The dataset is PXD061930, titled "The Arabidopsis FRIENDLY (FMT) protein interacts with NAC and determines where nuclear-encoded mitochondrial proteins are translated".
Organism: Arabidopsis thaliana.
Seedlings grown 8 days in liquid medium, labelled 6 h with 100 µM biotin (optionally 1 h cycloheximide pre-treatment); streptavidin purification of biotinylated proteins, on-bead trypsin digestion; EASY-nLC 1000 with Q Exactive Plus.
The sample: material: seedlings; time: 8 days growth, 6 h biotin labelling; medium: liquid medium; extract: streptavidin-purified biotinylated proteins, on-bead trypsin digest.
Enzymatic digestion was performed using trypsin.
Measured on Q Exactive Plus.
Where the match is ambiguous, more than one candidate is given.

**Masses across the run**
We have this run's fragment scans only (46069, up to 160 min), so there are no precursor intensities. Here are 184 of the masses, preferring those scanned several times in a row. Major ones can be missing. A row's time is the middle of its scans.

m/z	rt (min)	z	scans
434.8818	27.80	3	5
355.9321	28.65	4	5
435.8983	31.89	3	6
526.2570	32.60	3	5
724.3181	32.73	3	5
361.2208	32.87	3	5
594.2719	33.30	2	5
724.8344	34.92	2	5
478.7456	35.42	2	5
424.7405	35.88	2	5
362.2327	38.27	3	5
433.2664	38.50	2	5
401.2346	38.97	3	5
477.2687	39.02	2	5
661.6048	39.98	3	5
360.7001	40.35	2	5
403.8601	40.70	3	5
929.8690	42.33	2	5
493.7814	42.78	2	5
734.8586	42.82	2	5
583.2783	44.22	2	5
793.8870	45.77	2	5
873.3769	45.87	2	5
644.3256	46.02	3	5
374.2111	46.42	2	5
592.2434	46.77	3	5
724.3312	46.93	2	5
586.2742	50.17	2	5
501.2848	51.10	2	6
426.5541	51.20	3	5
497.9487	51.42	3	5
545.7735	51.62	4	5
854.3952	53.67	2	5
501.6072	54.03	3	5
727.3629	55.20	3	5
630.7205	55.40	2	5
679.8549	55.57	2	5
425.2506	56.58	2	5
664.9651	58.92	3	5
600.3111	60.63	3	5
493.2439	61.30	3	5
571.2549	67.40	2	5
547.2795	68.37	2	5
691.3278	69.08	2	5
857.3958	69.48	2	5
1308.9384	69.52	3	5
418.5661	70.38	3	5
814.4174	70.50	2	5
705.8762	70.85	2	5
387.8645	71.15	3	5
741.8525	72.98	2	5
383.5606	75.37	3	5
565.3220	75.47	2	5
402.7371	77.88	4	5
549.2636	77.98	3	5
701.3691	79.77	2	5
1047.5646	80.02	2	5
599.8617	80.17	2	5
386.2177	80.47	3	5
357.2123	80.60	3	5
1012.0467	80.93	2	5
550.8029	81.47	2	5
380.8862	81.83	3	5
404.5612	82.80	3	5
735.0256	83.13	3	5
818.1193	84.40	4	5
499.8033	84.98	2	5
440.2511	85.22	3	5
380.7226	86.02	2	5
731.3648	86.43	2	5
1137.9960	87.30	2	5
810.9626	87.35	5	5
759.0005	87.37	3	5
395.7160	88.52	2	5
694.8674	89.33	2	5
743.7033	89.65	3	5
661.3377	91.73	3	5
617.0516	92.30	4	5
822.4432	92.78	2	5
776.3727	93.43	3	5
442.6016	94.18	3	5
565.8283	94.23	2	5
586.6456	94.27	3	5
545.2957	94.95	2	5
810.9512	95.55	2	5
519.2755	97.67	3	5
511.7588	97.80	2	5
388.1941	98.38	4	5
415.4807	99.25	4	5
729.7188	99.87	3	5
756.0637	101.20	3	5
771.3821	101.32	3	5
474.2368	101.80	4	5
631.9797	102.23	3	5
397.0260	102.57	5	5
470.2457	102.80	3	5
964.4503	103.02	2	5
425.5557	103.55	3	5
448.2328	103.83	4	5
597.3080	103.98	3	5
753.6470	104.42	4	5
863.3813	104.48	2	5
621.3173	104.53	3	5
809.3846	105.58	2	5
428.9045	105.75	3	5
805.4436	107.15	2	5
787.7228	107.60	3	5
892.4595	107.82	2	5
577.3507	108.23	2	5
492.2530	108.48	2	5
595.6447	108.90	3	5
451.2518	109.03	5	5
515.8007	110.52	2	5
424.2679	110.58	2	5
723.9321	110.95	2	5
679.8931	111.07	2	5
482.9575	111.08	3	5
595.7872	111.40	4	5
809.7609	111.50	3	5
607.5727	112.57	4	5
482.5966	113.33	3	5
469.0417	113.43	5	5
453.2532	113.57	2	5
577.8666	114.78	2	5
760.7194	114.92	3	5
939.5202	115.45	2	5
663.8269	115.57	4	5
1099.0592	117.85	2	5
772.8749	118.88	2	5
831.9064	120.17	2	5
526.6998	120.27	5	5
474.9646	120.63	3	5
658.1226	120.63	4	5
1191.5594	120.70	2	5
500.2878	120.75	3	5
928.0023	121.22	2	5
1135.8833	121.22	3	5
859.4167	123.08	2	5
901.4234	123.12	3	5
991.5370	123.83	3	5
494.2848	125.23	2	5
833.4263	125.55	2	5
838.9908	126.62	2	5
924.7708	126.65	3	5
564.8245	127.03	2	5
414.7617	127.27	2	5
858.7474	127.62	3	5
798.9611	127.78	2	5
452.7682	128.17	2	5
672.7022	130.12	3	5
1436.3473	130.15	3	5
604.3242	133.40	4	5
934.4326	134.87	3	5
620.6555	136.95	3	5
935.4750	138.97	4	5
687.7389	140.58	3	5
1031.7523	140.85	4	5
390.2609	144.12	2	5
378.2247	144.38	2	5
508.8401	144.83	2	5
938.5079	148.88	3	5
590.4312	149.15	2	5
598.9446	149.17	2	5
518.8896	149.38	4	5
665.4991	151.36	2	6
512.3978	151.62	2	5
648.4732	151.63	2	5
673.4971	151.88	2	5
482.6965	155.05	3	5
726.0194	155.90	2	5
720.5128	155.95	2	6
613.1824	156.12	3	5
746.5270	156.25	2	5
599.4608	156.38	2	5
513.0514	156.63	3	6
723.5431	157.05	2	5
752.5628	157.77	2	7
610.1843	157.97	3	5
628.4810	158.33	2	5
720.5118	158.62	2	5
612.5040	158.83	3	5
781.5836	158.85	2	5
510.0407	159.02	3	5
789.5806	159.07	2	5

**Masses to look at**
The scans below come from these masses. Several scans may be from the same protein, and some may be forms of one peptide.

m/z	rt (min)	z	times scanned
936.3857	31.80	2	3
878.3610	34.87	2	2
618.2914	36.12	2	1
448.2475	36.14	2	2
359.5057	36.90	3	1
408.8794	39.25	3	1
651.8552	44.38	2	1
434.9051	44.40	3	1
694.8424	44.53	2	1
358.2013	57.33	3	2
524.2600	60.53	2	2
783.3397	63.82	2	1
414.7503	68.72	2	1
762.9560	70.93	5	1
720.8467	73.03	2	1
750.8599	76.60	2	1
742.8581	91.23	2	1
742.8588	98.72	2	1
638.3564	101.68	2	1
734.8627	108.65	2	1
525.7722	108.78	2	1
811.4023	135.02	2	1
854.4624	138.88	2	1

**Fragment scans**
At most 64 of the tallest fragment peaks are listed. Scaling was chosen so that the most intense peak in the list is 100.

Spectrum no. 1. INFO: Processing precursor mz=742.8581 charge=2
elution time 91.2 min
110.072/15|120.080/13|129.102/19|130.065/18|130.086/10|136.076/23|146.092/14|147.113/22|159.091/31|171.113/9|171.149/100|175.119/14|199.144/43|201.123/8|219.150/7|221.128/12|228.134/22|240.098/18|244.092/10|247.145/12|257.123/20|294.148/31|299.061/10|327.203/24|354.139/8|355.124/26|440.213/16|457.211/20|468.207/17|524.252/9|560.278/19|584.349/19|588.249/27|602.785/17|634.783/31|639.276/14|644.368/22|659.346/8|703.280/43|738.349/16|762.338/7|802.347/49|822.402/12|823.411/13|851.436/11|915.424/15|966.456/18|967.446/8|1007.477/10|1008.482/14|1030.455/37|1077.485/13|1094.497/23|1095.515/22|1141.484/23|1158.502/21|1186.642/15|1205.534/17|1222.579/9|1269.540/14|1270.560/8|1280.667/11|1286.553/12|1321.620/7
Peptide candidates:
#1 VVQQDIVDMYM(ox)K [0.99]
Protein: C2 domain-containing protein (Q9FJ58)
Peak annotations: y1-H2O+ (129.102), y1-NH3+ (130.086), Y immonium (136.076), y1+ (147.113), a2+ (171.149), b2+ (199.144), int VQ (228.134), int QD (244.092), int QQ (257.123), y2+ (294.148), b3+ (327.203), y3+ (457.211), y4-CH4SO+ (524.252), y4+ (588.249), y10-H2O++ (634.783), y5-CH4SO+ (639.276), y5+ (703.280), y6-CH4SO+ (738.349), y6+ (802.347), y7-CH4SO+ (851.436), y7+ (915.424), y8-CH4SO+ (966.456), y8+ (1030.455), y9-NH3+ (1141.484), y9+ (1158.502), y10-CH4SO+ (1222.579), y10-NH3+ (1269.540)

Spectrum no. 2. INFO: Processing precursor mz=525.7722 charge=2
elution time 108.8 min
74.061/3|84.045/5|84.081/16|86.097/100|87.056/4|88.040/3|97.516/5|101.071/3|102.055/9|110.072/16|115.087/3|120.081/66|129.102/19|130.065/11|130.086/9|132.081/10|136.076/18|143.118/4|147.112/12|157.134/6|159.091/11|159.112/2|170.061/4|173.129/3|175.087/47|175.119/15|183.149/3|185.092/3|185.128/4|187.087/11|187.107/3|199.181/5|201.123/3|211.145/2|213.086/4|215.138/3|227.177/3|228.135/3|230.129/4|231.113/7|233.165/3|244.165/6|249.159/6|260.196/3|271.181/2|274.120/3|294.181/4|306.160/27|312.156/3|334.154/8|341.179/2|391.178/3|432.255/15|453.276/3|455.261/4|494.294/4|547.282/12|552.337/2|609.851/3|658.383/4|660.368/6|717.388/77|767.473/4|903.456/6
Peptide candidates:
#1 FWGIDSGIR [0.99]
Protein: L-arabinokinase (ARA1, O23461)
Peak annotations: L/I immonium (86.097), D immonium (88.040), F immonium (120.081), W immonium (159.091), y1+ (175.119), a2+ (306.160), b2+ (334.154), b3+ (391.178), y4+ (432.255), y5+ (547.282), y6+ (660.368), y7+ (717.388)

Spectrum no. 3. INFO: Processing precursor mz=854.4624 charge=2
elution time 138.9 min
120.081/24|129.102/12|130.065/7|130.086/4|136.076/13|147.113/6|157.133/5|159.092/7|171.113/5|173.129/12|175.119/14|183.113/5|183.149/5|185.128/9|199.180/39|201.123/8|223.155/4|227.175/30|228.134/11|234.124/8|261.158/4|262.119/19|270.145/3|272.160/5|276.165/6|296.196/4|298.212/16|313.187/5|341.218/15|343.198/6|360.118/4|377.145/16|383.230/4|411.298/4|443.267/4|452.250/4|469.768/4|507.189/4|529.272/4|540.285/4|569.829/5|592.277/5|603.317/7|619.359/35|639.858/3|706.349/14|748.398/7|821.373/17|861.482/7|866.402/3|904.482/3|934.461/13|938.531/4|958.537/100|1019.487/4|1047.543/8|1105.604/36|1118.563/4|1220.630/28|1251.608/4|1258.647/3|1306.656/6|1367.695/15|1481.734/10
Peptide candidates:
#1 LLNFDFPLEPFVTR [0.99]
Protein: Myosin-binding protein 1 (MYOB1, F4HXQ7)
Peak annotations: F immonium (120.081), int VT-CO (173.129), y1+ (175.119), int VT-H2O (183.113), a2+ (199.180), int VT (201.123), b2+ (227.175), int LN (228.134), int NF-CO (234.124), int NF (262.119), y2+ (276.165), b3+ (341.218), int NFD (377.145), b5+ (603.317), y5+ (619.359), y6+ (748.398), y7+ (861.482), y8+ (958.537), y9+ (1105.604), y10+ (1220.630), y11+ (1367.695), y12+ (1481.734)

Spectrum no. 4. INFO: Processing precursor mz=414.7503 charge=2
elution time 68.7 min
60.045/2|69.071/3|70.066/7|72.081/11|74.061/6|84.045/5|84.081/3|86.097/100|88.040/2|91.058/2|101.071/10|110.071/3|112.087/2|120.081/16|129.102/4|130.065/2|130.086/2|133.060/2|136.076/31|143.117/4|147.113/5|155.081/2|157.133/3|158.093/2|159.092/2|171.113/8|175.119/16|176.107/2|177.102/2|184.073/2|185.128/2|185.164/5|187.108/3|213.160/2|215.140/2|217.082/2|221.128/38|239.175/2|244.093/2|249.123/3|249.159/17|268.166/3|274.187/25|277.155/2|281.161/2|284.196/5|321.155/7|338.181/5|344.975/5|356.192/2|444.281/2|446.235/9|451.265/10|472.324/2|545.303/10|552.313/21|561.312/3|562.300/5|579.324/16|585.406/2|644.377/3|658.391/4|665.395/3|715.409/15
Peptide candidates:
#1 IGLVGDVR [0.99]
Protein: Myosin-binding protein 1 (MYOB1, F4HXQ7)
Peak annotations: V immonium (72.081), L/I immonium (86.097), D immonium (88.040), R-NH3 immonium (112.087), a2+ (143.117), y1-NH3+ (158.093), b2+ (171.113), y1+ (175.119), int LV-CO (185.164), int LV (213.160), y2+ (274.187), b3+ (284.196), y4+ (446.235), y5+ (545.303), y6+ (658.391), y7+ (715.409)

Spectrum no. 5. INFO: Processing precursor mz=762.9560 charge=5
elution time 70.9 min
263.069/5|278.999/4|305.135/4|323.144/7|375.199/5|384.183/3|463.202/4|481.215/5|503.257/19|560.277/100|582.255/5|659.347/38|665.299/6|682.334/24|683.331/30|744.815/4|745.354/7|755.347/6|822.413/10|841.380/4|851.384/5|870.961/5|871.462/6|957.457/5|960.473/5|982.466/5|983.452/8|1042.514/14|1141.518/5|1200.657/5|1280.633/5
Peptide candidates: not identified

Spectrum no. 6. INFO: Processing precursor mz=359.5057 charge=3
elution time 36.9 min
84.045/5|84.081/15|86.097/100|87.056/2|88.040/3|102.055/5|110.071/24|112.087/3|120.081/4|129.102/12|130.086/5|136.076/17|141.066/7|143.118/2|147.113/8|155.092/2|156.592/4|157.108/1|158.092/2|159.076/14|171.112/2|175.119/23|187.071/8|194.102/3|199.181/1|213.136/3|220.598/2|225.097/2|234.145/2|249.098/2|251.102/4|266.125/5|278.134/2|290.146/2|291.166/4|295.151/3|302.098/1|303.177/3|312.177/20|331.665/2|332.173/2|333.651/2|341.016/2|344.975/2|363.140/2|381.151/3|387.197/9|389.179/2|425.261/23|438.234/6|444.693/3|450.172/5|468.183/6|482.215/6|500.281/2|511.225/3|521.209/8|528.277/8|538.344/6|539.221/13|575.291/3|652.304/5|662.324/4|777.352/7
Peptide candidates:
#1 LGEDSHFGSK [0.99]
Protein: Myosin-binding protein 1 (MYOB1, F4HXQ7)
Peak annotations: E-H2O immonium (84.045), K-NH3 immonium (84.081), L/I immonium (86.097), D immonium (88.040), E immonium (102.055), H immonium (110.071), F immonium (120.081), y1-H2O+ (129.102), y1-NH3+ (130.086), a2+ (143.118), y1+ (147.113), int GE-CO (159.076), b2+ (171.112), int GE (187.071), int SH (225.097), y2+ (234.145), y3+ (291.166), int GED (302.098), y6++ (331.665), y7++ (389.179), y4+ (438.234), y8-H2O++ (444.693), y9++ (482.215), y5+ (575.291), y6+ (662.324), y7+ (777.352)
Another precursor seems to contribute: HQDSALIHR, 3+, precursor 359.52. Ions: y1+ (175.119), b2+ (266.125), y2+ (312.177), b3+ (381.151), y3+ (425.261), b4+ (468.183), y4+ (538.344), b5+ (539.221), b6+ (652.304)

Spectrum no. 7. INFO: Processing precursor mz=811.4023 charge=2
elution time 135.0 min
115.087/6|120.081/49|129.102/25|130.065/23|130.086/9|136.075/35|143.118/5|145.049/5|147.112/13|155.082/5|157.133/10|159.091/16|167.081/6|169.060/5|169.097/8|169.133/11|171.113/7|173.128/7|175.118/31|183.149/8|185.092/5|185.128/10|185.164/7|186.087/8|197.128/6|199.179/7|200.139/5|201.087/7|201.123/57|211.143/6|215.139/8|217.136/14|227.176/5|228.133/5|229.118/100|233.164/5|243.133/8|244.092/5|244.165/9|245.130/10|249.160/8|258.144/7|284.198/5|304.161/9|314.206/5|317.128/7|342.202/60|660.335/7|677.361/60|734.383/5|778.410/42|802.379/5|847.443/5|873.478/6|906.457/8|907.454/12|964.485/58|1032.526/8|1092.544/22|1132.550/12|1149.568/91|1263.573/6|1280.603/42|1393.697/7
Peptide candidates:
#1 DLLMGQWTPYLER [0.99]
Protein: L-arabinokinase (ARA1, O23461)
Peak annotations: Y immonium (136.075), W immonium (159.091), y1+ (175.118), int GQ (186.087), int LL-CO (199.179), a2+ (201.123), int LE-CO (215.139), int LM-CO (217.136), int LL (227.176), b2+ (229.118), int LE (243.133), int LM (245.130), y2+ (304.161), a3+ (314.206), int MGQ (317.128), b3+ (342.202), y5-NH3+ (660.335), y5+ (677.361), y6+ (778.410), y7+ (964.485), y8+ (1092.544), y9-NH3+ (1132.550), y9+ (1149.568), y10-NH3+ (1263.573), y10+ (1280.603), y11+ (1393.697)

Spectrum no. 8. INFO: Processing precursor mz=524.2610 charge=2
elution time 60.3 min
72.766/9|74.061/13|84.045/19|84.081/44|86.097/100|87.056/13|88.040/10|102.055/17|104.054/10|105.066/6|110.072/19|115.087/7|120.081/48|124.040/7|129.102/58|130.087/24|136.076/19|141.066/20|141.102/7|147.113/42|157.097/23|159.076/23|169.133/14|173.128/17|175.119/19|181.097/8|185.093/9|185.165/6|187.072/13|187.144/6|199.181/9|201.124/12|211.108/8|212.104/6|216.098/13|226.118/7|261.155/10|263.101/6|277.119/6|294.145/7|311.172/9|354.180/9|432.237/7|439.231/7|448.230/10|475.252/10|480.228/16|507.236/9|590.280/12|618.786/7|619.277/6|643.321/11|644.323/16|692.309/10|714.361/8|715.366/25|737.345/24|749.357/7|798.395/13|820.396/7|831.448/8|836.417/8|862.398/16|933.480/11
Peptide candidates:
#1 NPVFDDNVK [0.99]
Protein: C2 domain-containing protein (Q9FJ58)
Peak annotations: K-NH3 immonium (84.081), a1+ (87.056), D immonium (88.040), F immonium (120.081), y1-H2O+ (129.102), y1-NH3+ (130.087), y1+ (147.113), b2+ (212.104), b3-NH3+ (294.145), b3+ (311.172), y4+ (475.252), y5+ (590.280), y6+ (737.345), y7+ (836.417)

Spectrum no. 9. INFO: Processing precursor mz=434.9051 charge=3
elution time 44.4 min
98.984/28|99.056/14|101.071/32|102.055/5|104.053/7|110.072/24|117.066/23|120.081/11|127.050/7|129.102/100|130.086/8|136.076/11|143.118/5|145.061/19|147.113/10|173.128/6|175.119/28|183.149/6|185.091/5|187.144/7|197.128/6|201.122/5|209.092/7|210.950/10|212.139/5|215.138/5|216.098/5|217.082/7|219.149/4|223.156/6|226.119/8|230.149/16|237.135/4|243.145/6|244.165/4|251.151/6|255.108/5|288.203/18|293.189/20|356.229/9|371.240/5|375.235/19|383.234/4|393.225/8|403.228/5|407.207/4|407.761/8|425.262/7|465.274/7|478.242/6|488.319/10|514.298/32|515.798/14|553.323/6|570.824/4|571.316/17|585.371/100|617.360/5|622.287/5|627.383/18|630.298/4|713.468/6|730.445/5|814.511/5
Peptide candidates:
#1 GSQTDTKPISLR [0.99]
Protein: Glycine-rich domain-containing protein 1 (GRDP1, Q9ZQ47)
Peak annotations: Q immonium (101.071), a2+ (117.066), b2-H2O+ (127.050), b2+ (145.061), y1+ (175.119), b3-H2O+ (255.108), y2+ (288.203), y5++ (293.189), y3+ (375.235), y7++ (407.761), y8++ (465.274), y4+ (488.319), y9++ (515.798), y10-H2O++ (570.824), y10-NH3++ (571.316), y5+ (585.371), y6+ (713.468), y7+ (814.511)

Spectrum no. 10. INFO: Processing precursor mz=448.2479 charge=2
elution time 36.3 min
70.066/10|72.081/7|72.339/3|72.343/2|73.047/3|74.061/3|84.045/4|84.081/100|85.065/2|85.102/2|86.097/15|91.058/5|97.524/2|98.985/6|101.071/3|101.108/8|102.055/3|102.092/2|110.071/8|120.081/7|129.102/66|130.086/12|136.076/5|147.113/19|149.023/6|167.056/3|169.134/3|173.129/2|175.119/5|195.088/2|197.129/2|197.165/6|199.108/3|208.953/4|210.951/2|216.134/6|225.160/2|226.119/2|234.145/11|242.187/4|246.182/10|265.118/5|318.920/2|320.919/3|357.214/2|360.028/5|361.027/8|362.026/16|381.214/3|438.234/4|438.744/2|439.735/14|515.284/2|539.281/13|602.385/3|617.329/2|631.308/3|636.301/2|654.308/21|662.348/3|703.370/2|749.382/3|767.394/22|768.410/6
Peptide candidates:
#1 KLDTGFSK [0.99]
Protein: Glycine-rich domain-containing protein 1 (GRDP1, Q9ZQ47)
Peak annotations: T immonium (74.061), K-NH3 immonium (84.081), L/I immonium (86.097), a1+ (101.108), F immonium (120.081), y1-H2O+ (129.102), y1-NH3+ (130.086), y1+ (147.113), y2-H2O+ (216.134), b2-NH3+ (225.160), y2+ (234.145), b2+ (242.187), b3+ (357.214), y3+ (381.214), y4+ (438.234), precursor-NH3++ (439.735), b5+ (515.284), y5+ (539.281), y6-H2O+ (636.301), y6+ (654.308), b6+ (662.348), b7+ (749.382), y7+ (767.394)

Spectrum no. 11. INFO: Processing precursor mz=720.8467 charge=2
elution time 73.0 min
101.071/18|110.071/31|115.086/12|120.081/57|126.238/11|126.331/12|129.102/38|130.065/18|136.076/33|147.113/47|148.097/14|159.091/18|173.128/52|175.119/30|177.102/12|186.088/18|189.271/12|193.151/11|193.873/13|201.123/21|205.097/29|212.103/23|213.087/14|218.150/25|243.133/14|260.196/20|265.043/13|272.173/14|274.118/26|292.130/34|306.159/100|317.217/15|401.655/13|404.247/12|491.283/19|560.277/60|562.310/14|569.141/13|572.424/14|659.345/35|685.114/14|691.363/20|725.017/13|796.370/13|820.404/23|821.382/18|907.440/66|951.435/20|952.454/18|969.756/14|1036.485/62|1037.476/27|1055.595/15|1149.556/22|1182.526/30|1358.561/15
Peptide candidates:
#1 FGSLESEEASSVAK [0.99]
Protein: WPP domain-containing protein 1 (WPP1, Q9FMH6)
Peak annotations: F immonium (120.081), y1-H2O+ (129.102), y1+ (147.113), a2+ (177.102), y2-NH3+ (201.123), b2+ (205.097), y2+ (218.150), b3-H2O+ (274.118), b3+ (292.130), y3+ (317.217), y4+ (404.247), y5+ (491.283), y6+ (562.310), y7+ (691.363), y8+ (820.404), y9+ (907.440), y10+ (1036.485), y11+ (1149.556)

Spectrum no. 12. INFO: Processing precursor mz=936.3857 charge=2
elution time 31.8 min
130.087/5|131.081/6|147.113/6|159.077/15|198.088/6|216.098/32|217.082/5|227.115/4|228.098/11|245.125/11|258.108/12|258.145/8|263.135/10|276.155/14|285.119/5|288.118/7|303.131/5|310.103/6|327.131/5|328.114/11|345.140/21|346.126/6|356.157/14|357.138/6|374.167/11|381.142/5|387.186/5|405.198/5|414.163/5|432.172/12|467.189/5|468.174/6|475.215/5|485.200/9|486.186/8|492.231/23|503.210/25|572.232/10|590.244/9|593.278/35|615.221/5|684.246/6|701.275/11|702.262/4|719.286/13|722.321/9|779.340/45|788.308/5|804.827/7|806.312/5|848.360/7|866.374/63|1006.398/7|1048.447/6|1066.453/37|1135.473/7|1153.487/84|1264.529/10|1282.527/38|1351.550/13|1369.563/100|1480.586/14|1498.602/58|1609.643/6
Peptide candidates:
#1 ASSQESESEASGETSEEK [0.99]
Protein: C2 domain-containing protein (Q9FJ58)
Peak annotations: y1-NH3+ (130.087), a2+ (131.081), y1+ (147.113), b2+ (159.077), int SQ-H2O (198.088), int SQ (216.098), int ES (217.082), b3-H2O+ (228.098), int QE (258.108), y2-H2O+ (258.145), y2+ (276.155), int SSQ-H2O (285.119), int SEA (288.118), int SSQ (303.131), int SQE-H2O (327.131), int ESE-H2O (328.114), int SQE (345.140), int ESE (346.126), b4-H2O+ (356.157), b4-NH3+ (357.138), b4+ (374.167), y3-H2O+ (387.186), y3+ (405.198), int SSQE (432.172), a5+ (475.215), b5-H2O+ (485.200), b5-NH3+ (486.186), y4+ (492.231), b5+ (503.210), b6-H2O+ (572.232), b6+ (590.244), y5+ (593.278), b7-H2O+ (701.275), b7-NH3+ (702.262), b7+ (719.286), y6+ (722.321), y7+ (779.340), b8-H2O+ (788.308), y15-H2O++ (804.827), b8+ (806.312), y8-H2O+ (848.360), y8+ (866.374), b10+ (1006.398), y10-H2O+ (1048.447), y10+ (1066.453), y11-H2O+ (1135.473), y11+ (1153.487), y12-H2O+ (1264.529), y12+ (1282.527), y13-H2O+ (1351.550), y13+ (1369.563), y14-H2O+ (1480.586), y14+ (1498.602), y15-NH3+ (1609.643)

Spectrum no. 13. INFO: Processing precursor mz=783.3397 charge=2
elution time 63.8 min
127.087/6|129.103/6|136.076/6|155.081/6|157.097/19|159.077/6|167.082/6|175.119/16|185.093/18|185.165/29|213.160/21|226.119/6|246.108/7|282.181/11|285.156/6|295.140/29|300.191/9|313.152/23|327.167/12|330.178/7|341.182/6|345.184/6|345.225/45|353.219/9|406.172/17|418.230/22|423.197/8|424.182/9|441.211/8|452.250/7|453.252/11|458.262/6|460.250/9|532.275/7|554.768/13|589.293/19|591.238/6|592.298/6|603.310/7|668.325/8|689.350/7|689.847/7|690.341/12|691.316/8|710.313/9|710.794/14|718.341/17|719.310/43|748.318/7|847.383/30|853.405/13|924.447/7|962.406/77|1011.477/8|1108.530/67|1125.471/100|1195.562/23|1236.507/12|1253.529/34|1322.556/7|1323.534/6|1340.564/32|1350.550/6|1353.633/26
Peptide candidates:
#1 AGPSQYDEEEDGIR [0.99]
Protein: Uncharacterized protein At1g63310 (At1g63310, Q9C8T5)
Peak annotations: int GP-CO (127.087), Y immonium (136.076), int GP (155.081), int PS-CO (157.097), int PS-H2O (167.082), y1+ (175.119), int PS (185.093), b3+ (226.119), a4+ (285.156), b4-H2O+ (295.140), b4+ (313.152), y3+ (345.225), b5-H2O+ (423.197), b5-NH3+ (424.182), b5+ (441.211), y4+ (460.250), y5+ (589.293), int PSQYD (591.238), y12-H2O++ (710.313), y12-NH3++ (710.794), y6+ (718.341), y7+ (847.383), y8+ (962.406), y9+ (1125.471), y10-NH3+ (1236.507), y10+ (1253.529), y11-H2O+ (1322.556), y11-NH3+ (1323.534), y11+ (1340.564)
Another precursor seems to contribute: VLSASPSAYSANPSSK, 2+, precursor 783.39. Ions: b2+ (213.160), b3+ (300.191), y4+ (418.230), b5+ (458.262), y5+ (532.275), y6+ (603.310), y7+ (690.341), y8+ (853.405), y9+ (924.447), y10+ (1011.477), y11+ (1108.530), y12+ (1195.562), y14+ (1353.633)

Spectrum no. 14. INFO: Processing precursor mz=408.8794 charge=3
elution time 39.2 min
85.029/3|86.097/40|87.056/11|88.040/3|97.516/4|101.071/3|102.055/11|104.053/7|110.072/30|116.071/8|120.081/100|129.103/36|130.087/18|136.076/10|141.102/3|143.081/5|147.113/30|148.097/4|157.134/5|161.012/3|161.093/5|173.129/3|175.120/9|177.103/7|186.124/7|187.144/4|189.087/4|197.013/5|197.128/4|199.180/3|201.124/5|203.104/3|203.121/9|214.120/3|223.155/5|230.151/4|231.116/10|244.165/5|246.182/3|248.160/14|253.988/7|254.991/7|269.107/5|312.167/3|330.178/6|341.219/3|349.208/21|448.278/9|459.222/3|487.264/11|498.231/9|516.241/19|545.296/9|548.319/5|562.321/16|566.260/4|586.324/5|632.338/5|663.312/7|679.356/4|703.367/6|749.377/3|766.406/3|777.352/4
Peptide candidates:
#1 KGGSEGFNVTTK [0.99]
Protein: Glycine-rich domain-containing protein 1 (GRDP1, Q9ZQ47)
Peak annotations: N immonium (87.056), E immonium (102.055), y2-NH3++ (116.071), F immonium (120.081), y1-H2O+ (129.103), y1-NH3+ (130.087), y1+ (147.113), int VT-CO (173.129), b2+ (186.124), int VT (201.124), int TT (203.104), int NV (214.120), y2-H2O+ (230.151), y2+ (248.160), b4-H2O+ (312.167), b4+ (330.178), y3+ (349.208), y4+ (448.278), b5+ (459.222), b6-H2O+ (498.231), b6+ (516.241), y5-NH3+ (545.296), y5+ (562.321), b7+ (663.312), y7-NH3+ (749.377), y7+ (766.406), b8+ (777.352)

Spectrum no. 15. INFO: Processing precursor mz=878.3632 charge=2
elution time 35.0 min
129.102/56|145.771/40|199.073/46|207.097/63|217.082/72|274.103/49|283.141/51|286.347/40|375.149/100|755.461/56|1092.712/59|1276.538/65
Peptide candidates:
#1 TDYNEHADDNYDRK [0.30]
#2 none of these [0.70]
Protein: T29M8.4 protein (T29M8.4, Q9LMA9), if the peptide is right
Peak annotations: y1-H2O+ (129.102), b2-H2O+ (199.073), b2+ (217.082)

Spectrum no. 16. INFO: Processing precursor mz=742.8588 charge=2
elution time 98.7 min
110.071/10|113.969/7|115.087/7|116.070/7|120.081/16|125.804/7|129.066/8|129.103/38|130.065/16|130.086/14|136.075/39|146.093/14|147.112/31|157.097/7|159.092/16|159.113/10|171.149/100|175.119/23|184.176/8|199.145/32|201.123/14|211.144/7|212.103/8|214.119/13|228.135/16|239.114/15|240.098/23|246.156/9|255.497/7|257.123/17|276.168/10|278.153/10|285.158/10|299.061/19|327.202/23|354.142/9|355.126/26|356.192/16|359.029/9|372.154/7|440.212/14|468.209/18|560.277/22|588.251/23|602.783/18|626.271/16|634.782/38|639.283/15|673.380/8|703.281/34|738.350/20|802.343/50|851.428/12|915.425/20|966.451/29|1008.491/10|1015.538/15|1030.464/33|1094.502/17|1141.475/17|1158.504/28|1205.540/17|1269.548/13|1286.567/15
Same precursor as scan 1, but 7 min later. A modification may sit on another residue here, which would move the fragments between the two sites. Recurring here: that scan's b3+, y1+, y4+, y5+, y6+, y7+, y8+ and y9+.
Peptide candidates:
#1 VVQQDIVDM(ox)YMK [0.95]
Protein: C2 domain-containing protein (Q9FJ58)
Peak annotations: y1-H2O+ (129.103), y1-NH3+ (130.086), Y immonium (136.075), y1+ (147.112), a2+ (171.149), b2+ (199.145), int VQ (228.135), int QQ (257.123), y2+ (278.153), b3+ (327.202), int VQQ (356.192), y4+ (588.251), y10-H2O++ (634.782), y5-CH4SO+ (639.283), y5+ (703.281), y6-CH4SO+ (738.350), y6+ (802.343), y7-CH4SO+ (851.428), y7+ (915.425), y8+ (1030.464), y9-NH3+ (1141.475), y9+ (1158.504), y10-NH3+ (1269.548), y10+ (1286.567)

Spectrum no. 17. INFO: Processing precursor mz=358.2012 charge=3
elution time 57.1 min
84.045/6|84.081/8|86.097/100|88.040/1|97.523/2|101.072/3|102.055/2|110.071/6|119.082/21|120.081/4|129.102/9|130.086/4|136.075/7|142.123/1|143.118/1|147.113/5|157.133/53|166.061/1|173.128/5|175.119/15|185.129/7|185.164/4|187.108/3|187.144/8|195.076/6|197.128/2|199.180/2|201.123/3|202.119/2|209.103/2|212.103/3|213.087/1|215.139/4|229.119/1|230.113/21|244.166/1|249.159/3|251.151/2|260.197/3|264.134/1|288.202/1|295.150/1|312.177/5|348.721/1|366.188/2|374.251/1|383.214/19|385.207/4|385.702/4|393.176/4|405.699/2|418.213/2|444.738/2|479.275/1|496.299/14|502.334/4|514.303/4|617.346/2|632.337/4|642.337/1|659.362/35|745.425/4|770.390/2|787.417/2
Peptide candidates:
#1 AITQYIAHR [0.99]
Protein: Glutathione S-transferase F2 (GSTF2, P46422) (or a close relative)
Peak annotations: Q-NH3 immonium (84.045), L/I immonium (86.097), Q immonium (101.072), H immonium (110.071), Y immonium (136.075), a2+ (157.133), y1+ (175.119), b2+ (185.129), int IT-CO (187.144), int IT-H2O (197.128), int TQ-CO (202.119), int AH (209.103), int TQ-H2O (212.103), int IT (215.139), int TQ (230.113), y2-NH3+ (295.150), y2+ (312.177), y3-NH3+ (366.188), y3+ (383.214), y6-NH3++ (385.702), int TQY (393.176), y7++ (444.738), y4-NH3+ (479.275), y4+ (496.299), y5-NH3+ (642.337), y5+ (659.362), y6-NH3+ (770.390), y6+ (787.417)

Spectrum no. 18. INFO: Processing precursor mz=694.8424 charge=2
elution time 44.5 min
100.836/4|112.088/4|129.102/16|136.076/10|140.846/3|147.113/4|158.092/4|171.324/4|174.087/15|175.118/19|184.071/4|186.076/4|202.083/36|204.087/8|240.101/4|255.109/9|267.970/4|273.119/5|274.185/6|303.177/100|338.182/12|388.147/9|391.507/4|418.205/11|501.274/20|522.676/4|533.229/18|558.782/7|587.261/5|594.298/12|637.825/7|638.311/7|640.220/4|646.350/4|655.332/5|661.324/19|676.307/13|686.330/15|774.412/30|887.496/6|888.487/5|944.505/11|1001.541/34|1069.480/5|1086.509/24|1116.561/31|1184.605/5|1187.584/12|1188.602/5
Peptide candidates:
#1 NSADGGILKDDQR [0.99]
Protein: Glycine-rich domain-containing protein 1 (GRDP1, Q9ZQ47)
Peak annotations: R-NH3 immonium (112.088), y1-NH3+ (158.092), a2+ (174.087), y1+ (175.118), b2-H2O+ (184.071), b2+ (202.083), b3-H2O+ (255.109), b3+ (273.119), y2+ (303.177), b4+ (388.147), y3+ (418.205), y9++ (501.274), y4+ (533.229), y10++ (558.782), y11++ (594.298), y12++ (637.825), y5+ (661.324), precursor-NH3++ (686.330), y6+ (774.412), y7+ (887.496), y8+ (944.505), y9+ (1001.541), b11-NH3+ (1069.480), b11+ (1086.509), y10+ (1116.561), y11+ (1187.584)

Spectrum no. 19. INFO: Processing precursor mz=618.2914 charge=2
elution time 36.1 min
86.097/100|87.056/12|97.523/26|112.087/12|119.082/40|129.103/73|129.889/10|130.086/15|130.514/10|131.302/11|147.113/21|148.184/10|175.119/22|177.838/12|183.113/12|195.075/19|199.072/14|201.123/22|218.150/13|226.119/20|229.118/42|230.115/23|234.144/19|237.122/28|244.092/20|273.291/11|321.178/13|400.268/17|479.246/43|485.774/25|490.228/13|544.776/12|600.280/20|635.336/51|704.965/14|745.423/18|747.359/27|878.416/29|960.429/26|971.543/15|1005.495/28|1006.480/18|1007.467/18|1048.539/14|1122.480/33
Peptide candidates:
#1 IDENEGVSASSK [0.99]
Protein: L-arabinokinase (ARA1, O23461)
Peak annotations: L/I immonium (86.097), N immonium (87.056), y1-H2O+ (129.103), y1-NH3+ (130.086), y1+ (147.113), a2+ (201.123), b2+ (229.118), y2+ (234.144), int EN (244.092), y3+ (321.178), y5+ (479.246), y7+ (635.336), y8-NH3+ (747.359), y9+ (878.416), y10+ (1007.467), y11+ (1122.480)

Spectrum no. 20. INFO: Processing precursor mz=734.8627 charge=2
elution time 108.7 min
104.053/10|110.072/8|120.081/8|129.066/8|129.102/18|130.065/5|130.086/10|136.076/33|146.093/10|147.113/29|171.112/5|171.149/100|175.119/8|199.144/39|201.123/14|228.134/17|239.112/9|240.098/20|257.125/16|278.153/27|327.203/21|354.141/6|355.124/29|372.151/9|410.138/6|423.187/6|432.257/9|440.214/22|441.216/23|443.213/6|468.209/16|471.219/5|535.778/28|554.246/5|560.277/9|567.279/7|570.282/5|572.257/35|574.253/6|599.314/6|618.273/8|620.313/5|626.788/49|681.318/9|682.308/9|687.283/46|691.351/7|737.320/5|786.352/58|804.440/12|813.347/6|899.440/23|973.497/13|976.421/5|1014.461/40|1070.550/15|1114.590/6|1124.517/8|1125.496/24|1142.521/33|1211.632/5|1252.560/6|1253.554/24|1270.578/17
Against scan 1, this peptide measures about 15.99 Da lighter. Recurring here: scan 1's b2+, b3+ and y1+. Moved by the same mass: scan 1's y2+ to 278.153, y3+ to 441.216, y4+ to 572.257, y5+ to 687.283, y6+ to 786.352.
Peptide candidates:
#1 VVQQDIVDMYMK [0.99]
Protein: C2 domain-containing protein (Q9FJ58)
Peak annotations: M immonium (104.053), y1-H2O+ (129.102), y1-NH3+ (130.086), Y immonium (136.076), y1+ (147.113), a2+ (171.149), b2+ (199.144), int VQ (228.134), int QQ (257.125), y2+ (278.153), b3+ (327.203), int QQD (372.151), int DMY (410.138), y3+ (441.216), int DIVD (443.213), int VQQD (471.219), y4-H2O+ (554.246), b5+ (570.282), y4+ (572.257), y10-H2O++ (626.788), y5+ (687.283), y6+ (786.352), y7+ (899.440), y8+ (1014.461), y9-H2O+ (1124.517), y9-NH3+ (1125.496), y9+ (1142.521), y10-H2O+ (1252.560), y10-NH3+ (1253.554), y10+ (1270.578)

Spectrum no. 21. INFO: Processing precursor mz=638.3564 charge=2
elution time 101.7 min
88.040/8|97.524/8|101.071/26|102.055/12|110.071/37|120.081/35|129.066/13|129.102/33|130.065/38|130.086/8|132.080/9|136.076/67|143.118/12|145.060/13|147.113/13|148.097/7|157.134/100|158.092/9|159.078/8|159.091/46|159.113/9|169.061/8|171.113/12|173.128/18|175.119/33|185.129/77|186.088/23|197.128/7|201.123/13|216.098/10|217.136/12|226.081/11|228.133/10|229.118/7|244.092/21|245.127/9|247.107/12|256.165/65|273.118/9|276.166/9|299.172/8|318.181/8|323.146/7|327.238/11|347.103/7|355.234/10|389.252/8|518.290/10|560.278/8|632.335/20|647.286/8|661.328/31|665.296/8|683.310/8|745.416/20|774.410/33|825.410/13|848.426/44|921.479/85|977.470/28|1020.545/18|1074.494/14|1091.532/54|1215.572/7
Peptide candidates:
#1 ALAVFLNSEGVR [0.99]
Protein: F13K23.10 protein (F13K23.10, Q9LPW5)
Peak annotations: E immonium (102.055), F immonium (120.081), a2+ (157.134), y1-NH3+ (158.092), y1+ (175.119), b2+ (185.129), b3+ (256.165), int AVF (318.181), a4+ (327.238), b4+ (355.234), y6+ (661.328), y7+ (774.410), y8+ (921.479), y9+ (1020.545)

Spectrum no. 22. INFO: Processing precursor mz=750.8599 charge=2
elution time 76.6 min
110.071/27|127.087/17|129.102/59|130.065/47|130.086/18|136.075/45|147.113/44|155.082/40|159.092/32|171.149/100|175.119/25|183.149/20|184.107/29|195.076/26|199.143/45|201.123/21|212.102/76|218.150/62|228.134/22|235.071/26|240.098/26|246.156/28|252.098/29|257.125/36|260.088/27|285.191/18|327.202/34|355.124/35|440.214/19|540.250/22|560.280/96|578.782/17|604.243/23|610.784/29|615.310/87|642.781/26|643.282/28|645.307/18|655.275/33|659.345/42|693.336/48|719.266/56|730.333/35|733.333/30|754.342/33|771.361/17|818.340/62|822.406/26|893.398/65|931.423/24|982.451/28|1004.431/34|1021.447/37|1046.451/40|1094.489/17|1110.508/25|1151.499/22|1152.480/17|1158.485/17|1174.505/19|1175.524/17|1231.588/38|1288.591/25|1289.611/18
Relative to scan 16, this peptide measures about 16.00 Da heavier. The peaks in common include that scan's b2+, b3+ and y1+. Shifted by that mass: scan 16's y4+ to 604.243, y5+ to 719.266, y6+ to 818.340, y7+ to 931.423, y8+ to 1046.451.
Peptide candidates:
#1 VVQQDIVDM(ox)YM(ox)K [0.98]
Protein: C2 domain-containing protein (Q9FJ58)
Peak annotations: y1-H2O+ (129.102), y1-NH3+ (130.086), Y immonium (136.075), y1+ (147.113), a2+ (171.149), b2+ (199.143), b3+ (327.202), y4-CH4SO+ (540.250), y4+ (604.243), y10-H2O++ (642.781), y10-NH3++ (643.282), y5-CH4SO+ (655.275), y5+ (719.266), y6-CH4SO+ (754.342), y6+ (818.340), y7+ (931.423), y8-CH4SO+ (982.451), y8+ (1046.451), y9-CH4SO+ (1110.508), y9+ (1174.505)
Another precursor seems to contribute: NPGPLQYDGPGADAK, 2+, precursor 750.36. Ions: b2+ (212.102), y2+ (218.150), y7+ (615.310), y8+ (730.333), y9+ (893.398), y12+ (1231.588)

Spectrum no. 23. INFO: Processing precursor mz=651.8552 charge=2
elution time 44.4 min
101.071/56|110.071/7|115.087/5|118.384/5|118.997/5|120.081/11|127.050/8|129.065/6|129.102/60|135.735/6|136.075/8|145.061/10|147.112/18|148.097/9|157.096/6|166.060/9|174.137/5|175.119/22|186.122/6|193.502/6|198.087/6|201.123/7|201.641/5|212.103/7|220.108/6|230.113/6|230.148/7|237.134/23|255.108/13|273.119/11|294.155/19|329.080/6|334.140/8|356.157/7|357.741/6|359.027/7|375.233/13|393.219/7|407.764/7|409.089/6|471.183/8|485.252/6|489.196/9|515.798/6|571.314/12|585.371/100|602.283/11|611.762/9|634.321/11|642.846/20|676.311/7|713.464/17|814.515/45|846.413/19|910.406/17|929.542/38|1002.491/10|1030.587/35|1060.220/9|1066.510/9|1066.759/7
Same neutral mass as scan 9, at another charge and at about the same time. The peaks in common include that scan's b2+, y1+, y3+, y5+, y6+, y7+, y7++ and y9++.
Peptide candidates:
#1 GSQTDTKPISLR [0.99]
Protein: Glycine-rich domain-containing protein 1 (GRDP1, Q9ZQ47)
Peak annotations: Q immonium (101.071), b2-H2O+ (127.050), b2+ (145.061), y1+ (175.119), int IS (201.123), int QT-H2O (212.103), int QT (230.113), int TK (230.148), b3-H2O+ (255.108), b3+ (273.119), b4-H2O+ (356.157), y3+ (375.233), y7++ (407.764), b5-H2O+ (471.183), b5+ (489.196), y9++ (515.798), y10-NH3++ (571.314), y5+ (585.371), precursor-H2O++ (642.846), y6+ (713.464), y7+ (814.515), y8+ (929.542), y9+ (1030.587)

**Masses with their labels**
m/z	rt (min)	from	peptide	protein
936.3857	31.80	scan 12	ASSQESESEASGETSEEK	C2 domain-containing protein (Q9FJ58)
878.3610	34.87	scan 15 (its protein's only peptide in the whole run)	TDYNEHADDNYDRK (only a guess)	T29M8.4, if the peptide is right (rests on one peptide)
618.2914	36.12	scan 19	IDENEGVSASSK	ARA1
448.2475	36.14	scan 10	KLDTGFSK	GRDP1
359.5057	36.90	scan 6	LGEDSHFGSK	MYOB1
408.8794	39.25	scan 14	KGGSEGFNVTTK	GRDP1
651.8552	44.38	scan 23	GSQTDTKPISLR	GRDP1
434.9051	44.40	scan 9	GSQTDTKPISLR	GRDP1
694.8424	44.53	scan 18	NSADGGILKDDQR	GRDP1
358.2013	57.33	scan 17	AITQYIAHR	GSTF2 (or a close relative)
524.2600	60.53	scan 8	NPVFDDNVK	C2 domain-containing protein (Q9FJ58)
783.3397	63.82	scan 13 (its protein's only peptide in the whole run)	AGPSQYDEEEDGIR	Uncharacterized protein At1g63310 (Q9C8T5) (rests on one peptide)
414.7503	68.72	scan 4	IGLVGDVR	MYOB1
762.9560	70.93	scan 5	unassigned	-
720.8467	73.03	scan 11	FGSLESEEASSVAK	WPP1
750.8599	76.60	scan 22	VVQQDIVDM(ox)YM(ox)K	C2 domain-containing protein (Q9FJ58)
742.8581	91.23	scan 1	VVQQDIVDMYM(ox)K	C2 domain-containing protein (Q9FJ58)
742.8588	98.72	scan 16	VVQQDIVDM(ox)YMK	C2 domain-containing protein (Q9FJ58)
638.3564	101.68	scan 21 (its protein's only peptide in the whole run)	ALAVFLNSEGVR	F13K23.10 (rests on one peptide)
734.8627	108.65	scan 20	VVQQDIVDMYMK	C2 domain-containing protein (Q9FJ58)
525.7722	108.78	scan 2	FWGIDSGIR	ARA1
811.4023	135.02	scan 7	DLLMGQWTPYLER	ARA1
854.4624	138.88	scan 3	LLNFDFPLEPFVTR	MYOB1

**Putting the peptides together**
- Scans 1, 8, 12, 16, 20 and 22: 3 peptides of C2 domain-containing protein (Q9FJ58). These scans cover residues 133-141, 342-359 and 375-386 of its 439 residues.
- Scans 2, 7 and 19: 3 peptides of L-arabinokinase (ARA1, O23461). These scans cover residues 53-64, 384-396 and 779-787 of its 1039 residues.
- Scans 3, 4 and 6: 3 peptides of Myosin-binding protein 1 (MYOB1, F4HXQ7). These scans cover residues 122-131, 238-245 and 318-331 of its 1113 residues.
- Scans 9, 10, 14, 18 and 23: 4 peptides of Glycine-rich domain-containing protein 1 (GRDP1, Q9ZQ47). These scans cover residues 264-271, 444-455, 515-527 and 653-664 of its 819 residues.